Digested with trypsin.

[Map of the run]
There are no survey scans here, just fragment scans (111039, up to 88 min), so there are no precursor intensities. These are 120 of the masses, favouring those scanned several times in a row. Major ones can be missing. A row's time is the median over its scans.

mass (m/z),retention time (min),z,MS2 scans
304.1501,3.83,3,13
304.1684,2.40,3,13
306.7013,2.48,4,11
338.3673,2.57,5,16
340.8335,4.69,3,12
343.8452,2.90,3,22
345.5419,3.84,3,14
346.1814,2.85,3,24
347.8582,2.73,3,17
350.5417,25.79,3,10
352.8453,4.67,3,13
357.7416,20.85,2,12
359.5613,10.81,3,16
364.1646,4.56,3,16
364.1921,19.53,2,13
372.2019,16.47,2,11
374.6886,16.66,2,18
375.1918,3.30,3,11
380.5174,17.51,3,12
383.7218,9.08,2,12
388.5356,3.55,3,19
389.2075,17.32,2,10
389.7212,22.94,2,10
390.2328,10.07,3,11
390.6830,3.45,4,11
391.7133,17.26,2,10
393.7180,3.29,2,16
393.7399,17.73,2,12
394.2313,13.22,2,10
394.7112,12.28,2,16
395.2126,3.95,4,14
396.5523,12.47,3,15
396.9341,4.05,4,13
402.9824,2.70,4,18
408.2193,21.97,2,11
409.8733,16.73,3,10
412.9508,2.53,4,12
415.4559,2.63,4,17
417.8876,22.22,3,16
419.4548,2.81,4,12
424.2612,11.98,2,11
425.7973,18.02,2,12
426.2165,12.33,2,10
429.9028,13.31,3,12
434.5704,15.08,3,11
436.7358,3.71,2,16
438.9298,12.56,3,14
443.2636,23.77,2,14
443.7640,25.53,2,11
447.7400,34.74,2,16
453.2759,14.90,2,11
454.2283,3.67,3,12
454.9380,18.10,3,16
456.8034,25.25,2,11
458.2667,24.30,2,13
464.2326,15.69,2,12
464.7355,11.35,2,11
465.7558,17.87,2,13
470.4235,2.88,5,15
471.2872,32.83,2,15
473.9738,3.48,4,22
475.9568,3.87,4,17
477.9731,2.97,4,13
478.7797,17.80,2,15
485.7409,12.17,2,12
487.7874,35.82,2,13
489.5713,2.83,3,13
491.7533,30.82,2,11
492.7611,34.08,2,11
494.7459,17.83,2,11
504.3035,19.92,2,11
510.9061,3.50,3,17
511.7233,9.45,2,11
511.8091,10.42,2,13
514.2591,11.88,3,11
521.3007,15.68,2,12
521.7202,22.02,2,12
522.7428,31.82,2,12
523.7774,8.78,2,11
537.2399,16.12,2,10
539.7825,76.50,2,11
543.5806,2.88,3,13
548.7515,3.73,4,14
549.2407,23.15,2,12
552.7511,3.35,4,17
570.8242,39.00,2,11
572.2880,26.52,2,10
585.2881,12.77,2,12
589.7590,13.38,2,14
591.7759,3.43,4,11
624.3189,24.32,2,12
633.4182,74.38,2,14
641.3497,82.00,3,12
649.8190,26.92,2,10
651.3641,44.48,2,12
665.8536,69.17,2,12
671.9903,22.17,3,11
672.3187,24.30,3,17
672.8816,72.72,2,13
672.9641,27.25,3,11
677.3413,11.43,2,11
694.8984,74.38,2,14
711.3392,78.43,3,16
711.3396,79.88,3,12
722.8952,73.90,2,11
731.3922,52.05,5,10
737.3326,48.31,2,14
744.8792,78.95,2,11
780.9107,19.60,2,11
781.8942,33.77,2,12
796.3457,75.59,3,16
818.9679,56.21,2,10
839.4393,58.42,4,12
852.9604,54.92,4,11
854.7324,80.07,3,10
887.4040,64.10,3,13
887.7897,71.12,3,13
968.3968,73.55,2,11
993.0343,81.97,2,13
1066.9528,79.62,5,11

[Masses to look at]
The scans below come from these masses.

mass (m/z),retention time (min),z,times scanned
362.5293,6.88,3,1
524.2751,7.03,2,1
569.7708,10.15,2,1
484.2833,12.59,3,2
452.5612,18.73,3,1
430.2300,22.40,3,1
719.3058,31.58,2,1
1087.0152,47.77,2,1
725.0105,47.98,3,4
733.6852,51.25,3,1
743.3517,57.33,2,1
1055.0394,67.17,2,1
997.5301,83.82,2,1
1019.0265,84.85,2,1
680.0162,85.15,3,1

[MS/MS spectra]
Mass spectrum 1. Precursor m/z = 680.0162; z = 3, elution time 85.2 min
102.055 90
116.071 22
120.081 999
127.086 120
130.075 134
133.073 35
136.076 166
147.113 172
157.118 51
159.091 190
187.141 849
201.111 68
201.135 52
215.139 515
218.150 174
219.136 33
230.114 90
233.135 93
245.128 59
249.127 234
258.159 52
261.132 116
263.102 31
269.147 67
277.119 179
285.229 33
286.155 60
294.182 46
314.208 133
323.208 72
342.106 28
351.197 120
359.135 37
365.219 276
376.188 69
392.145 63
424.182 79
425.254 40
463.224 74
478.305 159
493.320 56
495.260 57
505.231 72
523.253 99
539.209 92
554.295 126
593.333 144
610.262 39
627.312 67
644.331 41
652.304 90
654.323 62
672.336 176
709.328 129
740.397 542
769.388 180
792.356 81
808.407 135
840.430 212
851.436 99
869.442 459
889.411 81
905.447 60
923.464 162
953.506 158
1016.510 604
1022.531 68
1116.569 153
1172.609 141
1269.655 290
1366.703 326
Peak identities:
  102.055 imm(E)
  120.081 imm(F)
  147.113 y1
  159.091 imm(W)
  215.139 b2
  218.150 y2
  258.159 internal VW-CO
  263.102 internal FD
  277.119 internal FE
  286.155 internal VW
  314.208 b3
  359.135 internal WN[Deamidated]G
  365.219 y3
  376.188 internal VFE
  392.145 internal EFD
  478.305 y4
  505.231 internal EFDI
  523.253 internal VFEF
  593.333 y5
  627.312 internal PPGVFE
  654.323 b6-H2O
  672.336 b6
  740.397 y6
  769.388 b7
  851.436 y7-H2O
  869.442 y7
  905.447 b9-H2O
  923.464 b9
  1016.510 y8
  1022.531 b10
  1172.609 y10
  1269.655 y11
  1366.703 y12
Top hit: TIVWN[Deamidated]GPPGVFEFDIFAK, probable

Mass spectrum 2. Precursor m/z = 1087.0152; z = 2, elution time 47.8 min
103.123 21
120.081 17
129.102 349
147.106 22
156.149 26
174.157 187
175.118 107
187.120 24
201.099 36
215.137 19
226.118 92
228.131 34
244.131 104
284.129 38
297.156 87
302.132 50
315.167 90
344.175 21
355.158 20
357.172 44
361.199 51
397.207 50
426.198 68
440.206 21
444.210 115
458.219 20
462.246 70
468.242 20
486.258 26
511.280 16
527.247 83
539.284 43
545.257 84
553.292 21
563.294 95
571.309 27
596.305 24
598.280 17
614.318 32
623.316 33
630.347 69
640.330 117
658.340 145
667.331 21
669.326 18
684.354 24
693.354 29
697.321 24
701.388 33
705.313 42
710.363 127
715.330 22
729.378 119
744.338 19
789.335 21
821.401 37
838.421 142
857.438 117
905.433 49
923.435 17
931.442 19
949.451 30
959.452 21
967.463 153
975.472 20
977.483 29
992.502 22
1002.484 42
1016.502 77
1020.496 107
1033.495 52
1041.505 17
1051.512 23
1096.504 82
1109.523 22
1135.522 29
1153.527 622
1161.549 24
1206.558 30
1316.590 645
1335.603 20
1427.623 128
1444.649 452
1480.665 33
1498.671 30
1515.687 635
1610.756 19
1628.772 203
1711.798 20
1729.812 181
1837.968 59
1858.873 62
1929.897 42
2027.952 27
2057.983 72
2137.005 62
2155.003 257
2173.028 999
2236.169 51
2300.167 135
Peak identities:
  120.081 imm(F)
  175.118 y1
  226.118 b2-H2O
  244.131 b2
  297.156 b3-H2O
  302.132 internal AET
  315.167 b3
  344.175 y2-NH3
  361.199 y2
  426.198 b4-H2O
  444.210 b4
  462.246 y3
  527.247 b5-H2O
  545.257 b5
  563.294 y4
  630.347 a6
  640.330 b6-H2O
  658.340 b6
  701.388 a7
  710.363 y5
  729.378 b7
  821.401 y6-NH3
  838.421 y6
  857.438 b8
  949.451 y7-H2O
  967.463 y7
  992.502 a9
  1002.484 b9-H2O
  1020.496 b9
  1096.504 y8
  1135.522 y9-H2O
  1153.527 y9
  1206.558 b11
  1316.590 y10
  1335.603 b12
  1427.623 y11-NH3
  1444.649 y11
  1498.671 y12-NH3
  1515.687 y12
  1628.772 y13
  1729.812 y14
  1858.873 y15
  1929.897 y16
  2057.983 y17
  2173.028 precursor
Top hit: DKAETLAQYGEEQFTTWR, confident

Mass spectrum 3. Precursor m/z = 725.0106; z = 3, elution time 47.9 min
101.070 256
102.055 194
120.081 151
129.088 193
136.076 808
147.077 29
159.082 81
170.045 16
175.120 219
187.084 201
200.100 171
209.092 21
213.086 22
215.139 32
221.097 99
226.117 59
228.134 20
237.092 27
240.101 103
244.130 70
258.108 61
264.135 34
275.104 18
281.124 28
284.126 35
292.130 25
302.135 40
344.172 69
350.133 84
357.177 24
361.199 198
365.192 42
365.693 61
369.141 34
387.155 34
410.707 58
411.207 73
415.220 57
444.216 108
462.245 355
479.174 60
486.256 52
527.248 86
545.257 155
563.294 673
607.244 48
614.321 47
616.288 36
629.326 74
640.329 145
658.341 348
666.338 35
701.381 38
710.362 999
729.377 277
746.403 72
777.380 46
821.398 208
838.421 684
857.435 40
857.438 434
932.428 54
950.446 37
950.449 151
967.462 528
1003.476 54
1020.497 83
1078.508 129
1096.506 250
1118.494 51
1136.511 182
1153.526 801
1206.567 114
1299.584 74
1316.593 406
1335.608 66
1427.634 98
Same neutral mass as scan 2, in a different charge state and at about the same time. Shared peaks include scan 2's y3, y4, y5, y6, y7, y8, y9 and y10.
Peak identities:
  101.070 imm(Q)
  102.055 imm(E)
  120.081 imm(F)
  136.076 imm(Y)
  175.120 y1
  215.139 internal TL
  226.117 b2-H2O
  244.130 b2
  258.108 internal EQ
  264.135 internal QY-CO
  284.126 internal AET-H2O
  292.130 internal QY
  302.135 internal AET
  344.172 y2-NH3
  350.133 internal YGE
  361.199 y2
  365.192 b7 2+
  410.707 y6-H2O 2+
  415.220 internal AETL
  462.245 y3
  479.174 internal YGEE
  527.248 b5-H2O
  545.257 b5
  563.294 y4
  640.329 b6-H2O
  658.341 b6
  701.381 a7
  710.362 y5
  729.377 b7
  821.398 y6-NH3
  838.421 y6
  857.435 b8
  950.446 y7-NH3
  967.462 y7
  1003.476 b9-NH3
  1020.497 b9
  1096.506 y8
  1136.511 y9-NH3
  1153.526 y9
  1206.567 b11
  1316.593 y10
  1335.608 b12
  1427.634 y11-NH3
Top hit: DKAETLAQYGEEQFTTWR, confident

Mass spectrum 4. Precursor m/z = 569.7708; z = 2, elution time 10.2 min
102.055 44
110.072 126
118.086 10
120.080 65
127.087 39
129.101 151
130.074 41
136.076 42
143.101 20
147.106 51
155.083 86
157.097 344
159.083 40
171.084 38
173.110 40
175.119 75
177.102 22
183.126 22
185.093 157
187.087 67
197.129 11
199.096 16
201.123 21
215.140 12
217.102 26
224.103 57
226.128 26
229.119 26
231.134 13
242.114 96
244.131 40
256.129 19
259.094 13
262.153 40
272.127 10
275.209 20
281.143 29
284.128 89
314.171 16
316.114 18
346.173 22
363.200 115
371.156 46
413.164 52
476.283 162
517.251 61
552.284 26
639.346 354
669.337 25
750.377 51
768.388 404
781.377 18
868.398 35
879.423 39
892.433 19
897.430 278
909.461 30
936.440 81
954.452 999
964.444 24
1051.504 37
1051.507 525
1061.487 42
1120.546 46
Peak identities:
  102.055 imm(E)
  127.087 internal PG-CO
  136.076 imm(Y)
  155.083 internal PG
  157.097 a2
  175.119 y1
  185.093 b2
  197.129 internal LT-H2O
  215.140 internal LT
  224.103 b3-H2O
  242.114 b3
  259.094 internal EE
  262.153 y2
  316.114 internal GEE
  346.173 y3-NH3
  363.200 y3
  371.156 b4
  413.164 internal PGEE
  476.283 y4
  517.251 y9-H2O 2+
  639.346 y5
  750.377 y6-H2O
  768.388 y6
  879.423 y7-H2O
  897.430 y7
  936.440 y8-H2O
  954.452 y8
  1051.507 y9
Top hit: SPGEEYLTSR, confident

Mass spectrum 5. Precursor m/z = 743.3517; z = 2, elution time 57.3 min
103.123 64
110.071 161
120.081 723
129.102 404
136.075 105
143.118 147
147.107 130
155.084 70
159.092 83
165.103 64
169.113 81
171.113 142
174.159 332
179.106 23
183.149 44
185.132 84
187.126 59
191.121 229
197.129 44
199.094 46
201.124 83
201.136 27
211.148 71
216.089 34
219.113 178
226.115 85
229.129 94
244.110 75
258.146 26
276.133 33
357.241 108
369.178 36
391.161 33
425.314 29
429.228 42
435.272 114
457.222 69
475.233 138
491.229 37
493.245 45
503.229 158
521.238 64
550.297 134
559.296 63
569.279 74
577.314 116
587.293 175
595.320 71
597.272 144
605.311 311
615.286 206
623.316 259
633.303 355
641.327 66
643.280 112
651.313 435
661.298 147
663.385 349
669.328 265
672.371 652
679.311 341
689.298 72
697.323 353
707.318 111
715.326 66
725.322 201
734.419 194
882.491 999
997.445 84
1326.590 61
Peak identities: no ion series assigned
Top hit: unknown

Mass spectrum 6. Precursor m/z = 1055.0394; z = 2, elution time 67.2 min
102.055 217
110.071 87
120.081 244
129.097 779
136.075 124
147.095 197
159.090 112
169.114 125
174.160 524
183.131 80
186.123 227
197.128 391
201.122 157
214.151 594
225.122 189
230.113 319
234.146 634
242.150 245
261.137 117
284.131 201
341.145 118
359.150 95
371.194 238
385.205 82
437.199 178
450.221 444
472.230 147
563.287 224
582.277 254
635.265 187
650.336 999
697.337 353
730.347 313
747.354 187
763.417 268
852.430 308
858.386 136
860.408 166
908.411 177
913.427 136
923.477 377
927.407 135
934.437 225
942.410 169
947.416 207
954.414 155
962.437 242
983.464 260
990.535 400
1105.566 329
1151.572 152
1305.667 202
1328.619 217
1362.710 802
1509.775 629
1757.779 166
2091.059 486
Peak identities:
  102.055 imm(E)
  120.081 imm(F)
  201.122 internal SL
  214.151 a2
  225.122 b2-NH3
  230.113 internal TQ
  234.146 y2
  242.150 b2
  371.194 b3
  450.221 y4
  582.277 b5-H2O
  650.336 y6
  730.347 b6-NH3
  747.354 b6
  763.417 y7
  990.535 y9
  1105.566 y10
  1305.667 y12
  1362.710 y13
  1509.775 y14
Top hit: QIETQFGSLDNLISLTN[Deamidated]SK, confident

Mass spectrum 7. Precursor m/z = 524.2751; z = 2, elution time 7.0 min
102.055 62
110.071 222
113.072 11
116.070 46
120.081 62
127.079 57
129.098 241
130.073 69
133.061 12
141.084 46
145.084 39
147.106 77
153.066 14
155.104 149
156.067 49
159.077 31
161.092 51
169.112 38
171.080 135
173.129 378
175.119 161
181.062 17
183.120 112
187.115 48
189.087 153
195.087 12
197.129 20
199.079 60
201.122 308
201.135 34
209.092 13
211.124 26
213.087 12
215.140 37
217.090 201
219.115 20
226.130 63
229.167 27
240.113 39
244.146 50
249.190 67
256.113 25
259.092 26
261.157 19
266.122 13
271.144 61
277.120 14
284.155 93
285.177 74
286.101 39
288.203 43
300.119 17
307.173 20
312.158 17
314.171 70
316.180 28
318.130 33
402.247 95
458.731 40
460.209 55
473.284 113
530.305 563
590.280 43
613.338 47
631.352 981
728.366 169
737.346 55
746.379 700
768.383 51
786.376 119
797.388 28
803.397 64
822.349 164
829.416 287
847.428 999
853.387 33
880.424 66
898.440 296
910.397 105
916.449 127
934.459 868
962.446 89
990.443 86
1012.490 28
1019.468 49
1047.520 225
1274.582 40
Peak identities:
  159.077 internal TG
  161.092 internal ST-CO
  173.129 a2
  175.119 y1
  189.087 internal ST
  201.122 b2
  288.203 y2
  300.119 internal TDT-H2O
  307.173 y6-H2O 2+
  316.180 y6 2+
  318.130 internal TDT
  402.247 y3
  458.731 y9-H2O 2+
  473.284 y4
  530.305 y5
  613.338 y6-H2O
  631.352 y6
  728.366 y7-H2O
  746.379 y7
  829.416 y8-H2O
  847.428 y8
  916.449 y9-H2O
  934.459 y9
Top hit: LSTDTGANLR, confident

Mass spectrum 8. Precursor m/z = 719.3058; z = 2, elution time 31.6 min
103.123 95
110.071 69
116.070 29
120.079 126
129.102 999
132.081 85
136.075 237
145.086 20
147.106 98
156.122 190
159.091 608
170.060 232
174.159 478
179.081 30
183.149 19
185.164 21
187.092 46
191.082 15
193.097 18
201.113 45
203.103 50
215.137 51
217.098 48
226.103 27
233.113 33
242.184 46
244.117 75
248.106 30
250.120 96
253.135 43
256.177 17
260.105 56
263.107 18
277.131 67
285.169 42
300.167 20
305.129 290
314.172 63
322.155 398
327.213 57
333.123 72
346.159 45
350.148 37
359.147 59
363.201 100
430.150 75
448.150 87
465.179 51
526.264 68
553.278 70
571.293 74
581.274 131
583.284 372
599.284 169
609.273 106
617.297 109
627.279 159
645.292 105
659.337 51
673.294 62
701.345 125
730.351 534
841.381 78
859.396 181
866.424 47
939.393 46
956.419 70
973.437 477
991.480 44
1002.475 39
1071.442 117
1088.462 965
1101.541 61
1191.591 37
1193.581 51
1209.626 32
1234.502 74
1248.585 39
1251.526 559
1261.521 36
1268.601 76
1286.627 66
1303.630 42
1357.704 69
Peak identities:
  120.079 imm(F)
  136.075 imm(Y)
  159.091 imm(W)
  322.155 a2
  350.148 b2
  363.201 y3
  465.179 b3
  526.264 y4
  583.284 y5
  730.351 y6
  841.381 y7-H2O
  859.396 y7
  956.419 y8-NH3
  973.437 y8
  1071.442 y9-NH3
  1088.462 y9
  1234.502 y10-NH3
  1251.526 y10
Top hit: WYDNEFGYSTR, confident

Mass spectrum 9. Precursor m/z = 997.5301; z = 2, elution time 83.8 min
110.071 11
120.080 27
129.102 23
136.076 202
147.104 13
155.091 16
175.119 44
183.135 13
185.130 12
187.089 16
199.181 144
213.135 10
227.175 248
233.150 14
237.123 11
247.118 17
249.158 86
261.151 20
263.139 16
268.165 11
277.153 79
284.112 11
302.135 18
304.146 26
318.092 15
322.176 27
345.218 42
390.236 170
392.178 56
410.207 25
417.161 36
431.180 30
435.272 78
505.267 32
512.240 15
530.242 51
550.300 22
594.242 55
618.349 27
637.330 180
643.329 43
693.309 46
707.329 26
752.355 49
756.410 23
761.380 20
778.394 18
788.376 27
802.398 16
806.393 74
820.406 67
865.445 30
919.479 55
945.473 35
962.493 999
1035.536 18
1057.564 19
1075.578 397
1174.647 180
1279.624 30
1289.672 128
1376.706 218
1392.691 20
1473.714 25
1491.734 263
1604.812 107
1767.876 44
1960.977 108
Peak identities:
  120.080 imm(F)
  136.076 imm(Y)
  175.119 y1
  199.181 a2
  227.175 b2
  249.158 internal LY-CO
  277.153 internal LY
  302.135 internal SDV
  318.092 internal DSD
  390.236 b3
  417.161 internal DSDV
  431.180 internal LDSD
  435.272 y3
  505.267 internal LYLD
  550.300 y4
  618.349 b5
  637.330 y5
  752.355 y6
  802.398 b7-H2O
  820.406 b7
  865.445 y7
  919.479 b8
  945.473 y8-NH3
  962.493 y8
  1057.564 y9-H2O
  1075.578 y9
  1174.647 y10
  1289.672 y11
  1376.706 y12
  1473.714 y13-H2O
  1491.734 y13
  1604.812 y14
  1767.876 y15
Top hit: ILYLDSDVLPLDSDIFR, confident

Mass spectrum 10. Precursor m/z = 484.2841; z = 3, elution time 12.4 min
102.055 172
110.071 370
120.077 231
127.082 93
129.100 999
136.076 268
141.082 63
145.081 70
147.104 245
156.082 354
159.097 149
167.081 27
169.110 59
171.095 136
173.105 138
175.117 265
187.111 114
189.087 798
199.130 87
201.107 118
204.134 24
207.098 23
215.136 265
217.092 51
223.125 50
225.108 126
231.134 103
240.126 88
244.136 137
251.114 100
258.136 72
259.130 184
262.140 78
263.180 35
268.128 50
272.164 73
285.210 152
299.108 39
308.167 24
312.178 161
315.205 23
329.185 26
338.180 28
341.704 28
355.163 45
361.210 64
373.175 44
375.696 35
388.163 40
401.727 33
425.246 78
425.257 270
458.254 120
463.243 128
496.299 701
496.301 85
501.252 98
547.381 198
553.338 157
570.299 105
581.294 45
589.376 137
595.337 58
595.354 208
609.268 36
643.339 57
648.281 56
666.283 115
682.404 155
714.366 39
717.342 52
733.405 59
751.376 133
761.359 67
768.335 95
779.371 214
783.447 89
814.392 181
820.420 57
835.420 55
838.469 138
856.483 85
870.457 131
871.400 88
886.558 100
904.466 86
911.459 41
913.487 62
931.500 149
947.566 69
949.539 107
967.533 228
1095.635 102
Peak identities:
  102.055 a1
  110.071 imm(H)
  175.117 y1
  215.136 a2
  312.178 y2
  341.704 y6 2+
  373.175 internal PSTS
  425.257 y3
  496.299 y4
  682.404 y6
  783.447 y7
  838.469 b8-H2O
  856.483 b8
  949.539 y9-H2O
  967.533 y9
  1095.635 y10
Top hit: ELLKPSTSVALHR, confident

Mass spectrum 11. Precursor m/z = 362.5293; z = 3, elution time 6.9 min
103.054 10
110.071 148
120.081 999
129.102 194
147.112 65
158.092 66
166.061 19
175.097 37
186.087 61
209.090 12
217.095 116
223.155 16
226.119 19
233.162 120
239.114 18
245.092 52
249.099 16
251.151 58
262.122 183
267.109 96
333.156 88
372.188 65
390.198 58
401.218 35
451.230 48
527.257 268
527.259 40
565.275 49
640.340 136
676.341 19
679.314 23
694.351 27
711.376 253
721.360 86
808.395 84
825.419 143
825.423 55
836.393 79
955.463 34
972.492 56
Peak identities:
  110.071 imm(H)
  120.081 imm(F)
  129.102 y1-H2O
  147.112 y1
  158.092 internal NA-CO
  186.087 internal NA
  223.155 internal IH-CO
  233.162 a2
  239.114 internal HE-CO
  249.099 internal HE-H2O
  251.151 internal IH
  267.109 internal HE
  333.156 internal FNA
  372.188 y3-H2O
  390.198 y3
  451.230 internal AIHE
  527.257 y4
  640.340 y5
  694.351 y6-NH3
  711.376 y6
  808.395 b7-NH3
  825.423 b7
  955.463 y8-NH3
  972.492 y8
Top hit: IFNAIHENK, confident

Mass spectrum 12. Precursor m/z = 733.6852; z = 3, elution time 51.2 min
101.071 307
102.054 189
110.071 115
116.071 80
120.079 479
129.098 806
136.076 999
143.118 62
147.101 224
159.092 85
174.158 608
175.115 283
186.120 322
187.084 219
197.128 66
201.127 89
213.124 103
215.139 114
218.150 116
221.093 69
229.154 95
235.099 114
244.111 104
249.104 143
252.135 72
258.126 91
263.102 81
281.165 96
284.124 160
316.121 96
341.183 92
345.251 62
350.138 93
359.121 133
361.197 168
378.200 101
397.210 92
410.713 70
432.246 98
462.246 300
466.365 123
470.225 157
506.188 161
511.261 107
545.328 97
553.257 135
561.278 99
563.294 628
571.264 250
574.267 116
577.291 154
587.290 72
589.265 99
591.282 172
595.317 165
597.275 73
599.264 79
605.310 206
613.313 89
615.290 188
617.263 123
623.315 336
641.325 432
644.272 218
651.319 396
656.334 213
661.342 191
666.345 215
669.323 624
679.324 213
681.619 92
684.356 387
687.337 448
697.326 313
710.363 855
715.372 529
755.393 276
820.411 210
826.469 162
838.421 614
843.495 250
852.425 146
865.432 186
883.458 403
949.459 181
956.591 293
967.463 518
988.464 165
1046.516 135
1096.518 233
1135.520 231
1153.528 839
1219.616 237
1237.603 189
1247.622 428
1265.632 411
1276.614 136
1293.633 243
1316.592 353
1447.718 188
Compared with scan 2, this peptide measures about 26.02 Da heavier. Shared peaks include scan 2's y2, y3, y4, y5, y6, y7, y9 and y10. Shifted by that mass: scan 2's b3 to 341.183, b4 to 470.225, b6 to 684.356, b7 to 755.393, b8 to 883.458.
Peak identities:
  101.071 imm(Q)
  102.054 imm(E)
  120.079 imm(F)
  136.076 imm(Y)
  159.092 imm(W)
  252.135 b2-H2O
  341.183 b3
  350.138 internal YGE
  361.197 y2
  378.200 b7 2+
  410.713 y6-H2O 2+
  462.246 y3
  470.225 b4
  553.257 b5-H2O
  563.294 y4
  666.345 b6-H2O
  684.356 b6
  710.363 y5
  755.393 b7
  820.411 y6-H2O
  838.421 y6
  883.458 b8
  949.459 y7-H2O
  967.463 y7
  1046.516 b9
  1135.520 y9-H2O
  1153.528 y9
  1316.592 y10
Top hit: [Delta:H(2)C(2)]-DKAETLAQYGEEQFTTWR, probable

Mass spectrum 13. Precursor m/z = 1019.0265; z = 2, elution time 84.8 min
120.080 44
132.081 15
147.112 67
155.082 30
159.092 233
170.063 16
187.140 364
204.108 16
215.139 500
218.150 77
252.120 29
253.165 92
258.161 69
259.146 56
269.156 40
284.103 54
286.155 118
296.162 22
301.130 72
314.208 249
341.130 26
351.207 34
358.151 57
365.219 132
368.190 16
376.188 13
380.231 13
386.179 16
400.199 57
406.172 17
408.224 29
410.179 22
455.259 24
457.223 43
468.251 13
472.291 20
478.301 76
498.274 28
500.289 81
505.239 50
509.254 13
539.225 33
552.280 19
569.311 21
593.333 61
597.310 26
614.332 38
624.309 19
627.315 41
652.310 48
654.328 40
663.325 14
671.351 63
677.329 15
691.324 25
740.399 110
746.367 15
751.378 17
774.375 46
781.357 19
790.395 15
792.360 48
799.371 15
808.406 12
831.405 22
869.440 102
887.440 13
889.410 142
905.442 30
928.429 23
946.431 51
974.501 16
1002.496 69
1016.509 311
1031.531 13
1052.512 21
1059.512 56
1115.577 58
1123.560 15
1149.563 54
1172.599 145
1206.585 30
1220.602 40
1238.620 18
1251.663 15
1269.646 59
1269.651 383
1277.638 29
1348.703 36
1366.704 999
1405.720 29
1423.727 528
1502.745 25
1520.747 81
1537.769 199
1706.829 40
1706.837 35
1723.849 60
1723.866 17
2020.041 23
Relative to scan 1, this peptide measures about 0.99 Da lighter. Recurring here: scan 1's y4, y5, y6, y7, y8, y10, y11 and y12. Moved by the same mass: scan 1's b6 to 671.351.
Peak identities:
  120.080 imm(F)
  147.112 y1
  155.082 internal GP
  159.092 imm(W)
  215.139 b2
  218.150 y2
  258.161 internal VW-CO
  286.155 internal VW
  301.130 internal WN
  314.208 b3
  358.151 internal WNG
  365.219 y3
  376.188 internal VFE
  400.199 internal VWN
  472.291 a4
  478.301 y4
  498.274 internal PPGVF
  500.289 b4
  593.333 y5
  614.332 b5
  627.315 internal PPGVFE
  654.328 b6-NH3
  671.351 b6
  677.329 internal PGVFEF
  740.399 y6
  751.378 b7-NH3
  869.440 y7
  1016.509 y8
  1115.577 y9
  1172.599 y10
  1269.651 y11
  1348.703 y12-H2O
  1366.704 y12
  1405.720 y13-H2O
  1423.727 y13
  1520.747 y14-NH3
  1537.769 y14
  1706.829 y15-NH3
  1723.849 y15
Top hit: TIVWNGPPGVFEFDIFAK, confident

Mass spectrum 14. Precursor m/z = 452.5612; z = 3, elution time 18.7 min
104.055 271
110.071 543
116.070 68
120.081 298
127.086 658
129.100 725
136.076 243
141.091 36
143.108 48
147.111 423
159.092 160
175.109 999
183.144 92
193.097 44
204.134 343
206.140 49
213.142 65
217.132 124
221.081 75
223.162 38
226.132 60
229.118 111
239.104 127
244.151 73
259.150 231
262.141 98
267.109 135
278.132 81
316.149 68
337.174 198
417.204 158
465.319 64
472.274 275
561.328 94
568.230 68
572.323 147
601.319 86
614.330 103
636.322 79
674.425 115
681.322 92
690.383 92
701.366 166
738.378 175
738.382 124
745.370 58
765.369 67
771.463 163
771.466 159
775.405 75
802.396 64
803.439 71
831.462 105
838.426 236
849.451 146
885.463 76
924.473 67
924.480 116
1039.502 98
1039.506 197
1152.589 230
Peak identities:
  104.055 imm(M)
  110.071 imm(H)
  147.111 y1
  262.141 y2
  316.149 internal LDS
  472.274 y4
  601.319 y5
  738.378 y6
  924.480 y8
  1039.506 y9
  1152.589 y10
Top hit: AMLDSVHEPLDK isolated at M+1, confident

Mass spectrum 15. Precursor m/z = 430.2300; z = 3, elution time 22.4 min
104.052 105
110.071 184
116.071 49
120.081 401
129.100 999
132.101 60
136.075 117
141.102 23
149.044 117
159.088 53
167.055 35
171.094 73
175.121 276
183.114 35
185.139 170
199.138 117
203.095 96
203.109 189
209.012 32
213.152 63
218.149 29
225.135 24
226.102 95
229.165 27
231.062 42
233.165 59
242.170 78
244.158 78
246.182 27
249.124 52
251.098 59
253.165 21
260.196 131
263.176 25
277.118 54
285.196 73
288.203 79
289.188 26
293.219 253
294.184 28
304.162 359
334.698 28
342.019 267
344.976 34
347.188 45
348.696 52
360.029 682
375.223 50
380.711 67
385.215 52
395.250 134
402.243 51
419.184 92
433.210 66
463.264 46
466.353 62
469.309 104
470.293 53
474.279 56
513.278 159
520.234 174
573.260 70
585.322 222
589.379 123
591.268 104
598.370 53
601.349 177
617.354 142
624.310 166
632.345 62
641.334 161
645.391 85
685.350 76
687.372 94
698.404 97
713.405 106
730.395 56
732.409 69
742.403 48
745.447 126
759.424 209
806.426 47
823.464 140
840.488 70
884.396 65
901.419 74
Peak identities:
  175.121 y1
  304.162 y2
  419.184 y3
  470.293 b4
  520.234 y4
  573.260 y5-H2O
  585.322 b5
  591.268 y5
  698.404 b6
Top hit: KLDIDLATDER, probable

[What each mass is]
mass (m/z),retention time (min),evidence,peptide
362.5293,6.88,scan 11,IFNAIHENK
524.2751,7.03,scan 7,LSTDTGANLR
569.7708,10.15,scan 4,SPGEEYLTSR
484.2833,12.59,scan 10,ELLKPSTSVALHR
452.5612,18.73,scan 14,AMLDSVHEPLDK isolated at M+1
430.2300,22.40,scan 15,KLDIDLATDER
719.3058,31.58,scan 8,WYDNEFGYSTR
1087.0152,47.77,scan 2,DKAETLAQYGEEQFTTWR
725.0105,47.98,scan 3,DKAETLAQYGEEQFTTWR
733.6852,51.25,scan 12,[Delta:H(2)C(2)]-DKAETLAQYGEEQFTTWR
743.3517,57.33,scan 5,not assigned
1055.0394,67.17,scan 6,QIETQFGSLDNLISLTN[Deamidated]SK
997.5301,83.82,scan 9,ILYLDSDVLPLDSDIFR
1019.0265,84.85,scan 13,TIVWNGPPGVFEFDIFAK
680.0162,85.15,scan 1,TIVWN[Deamidated]GPPGVFEFDIFAK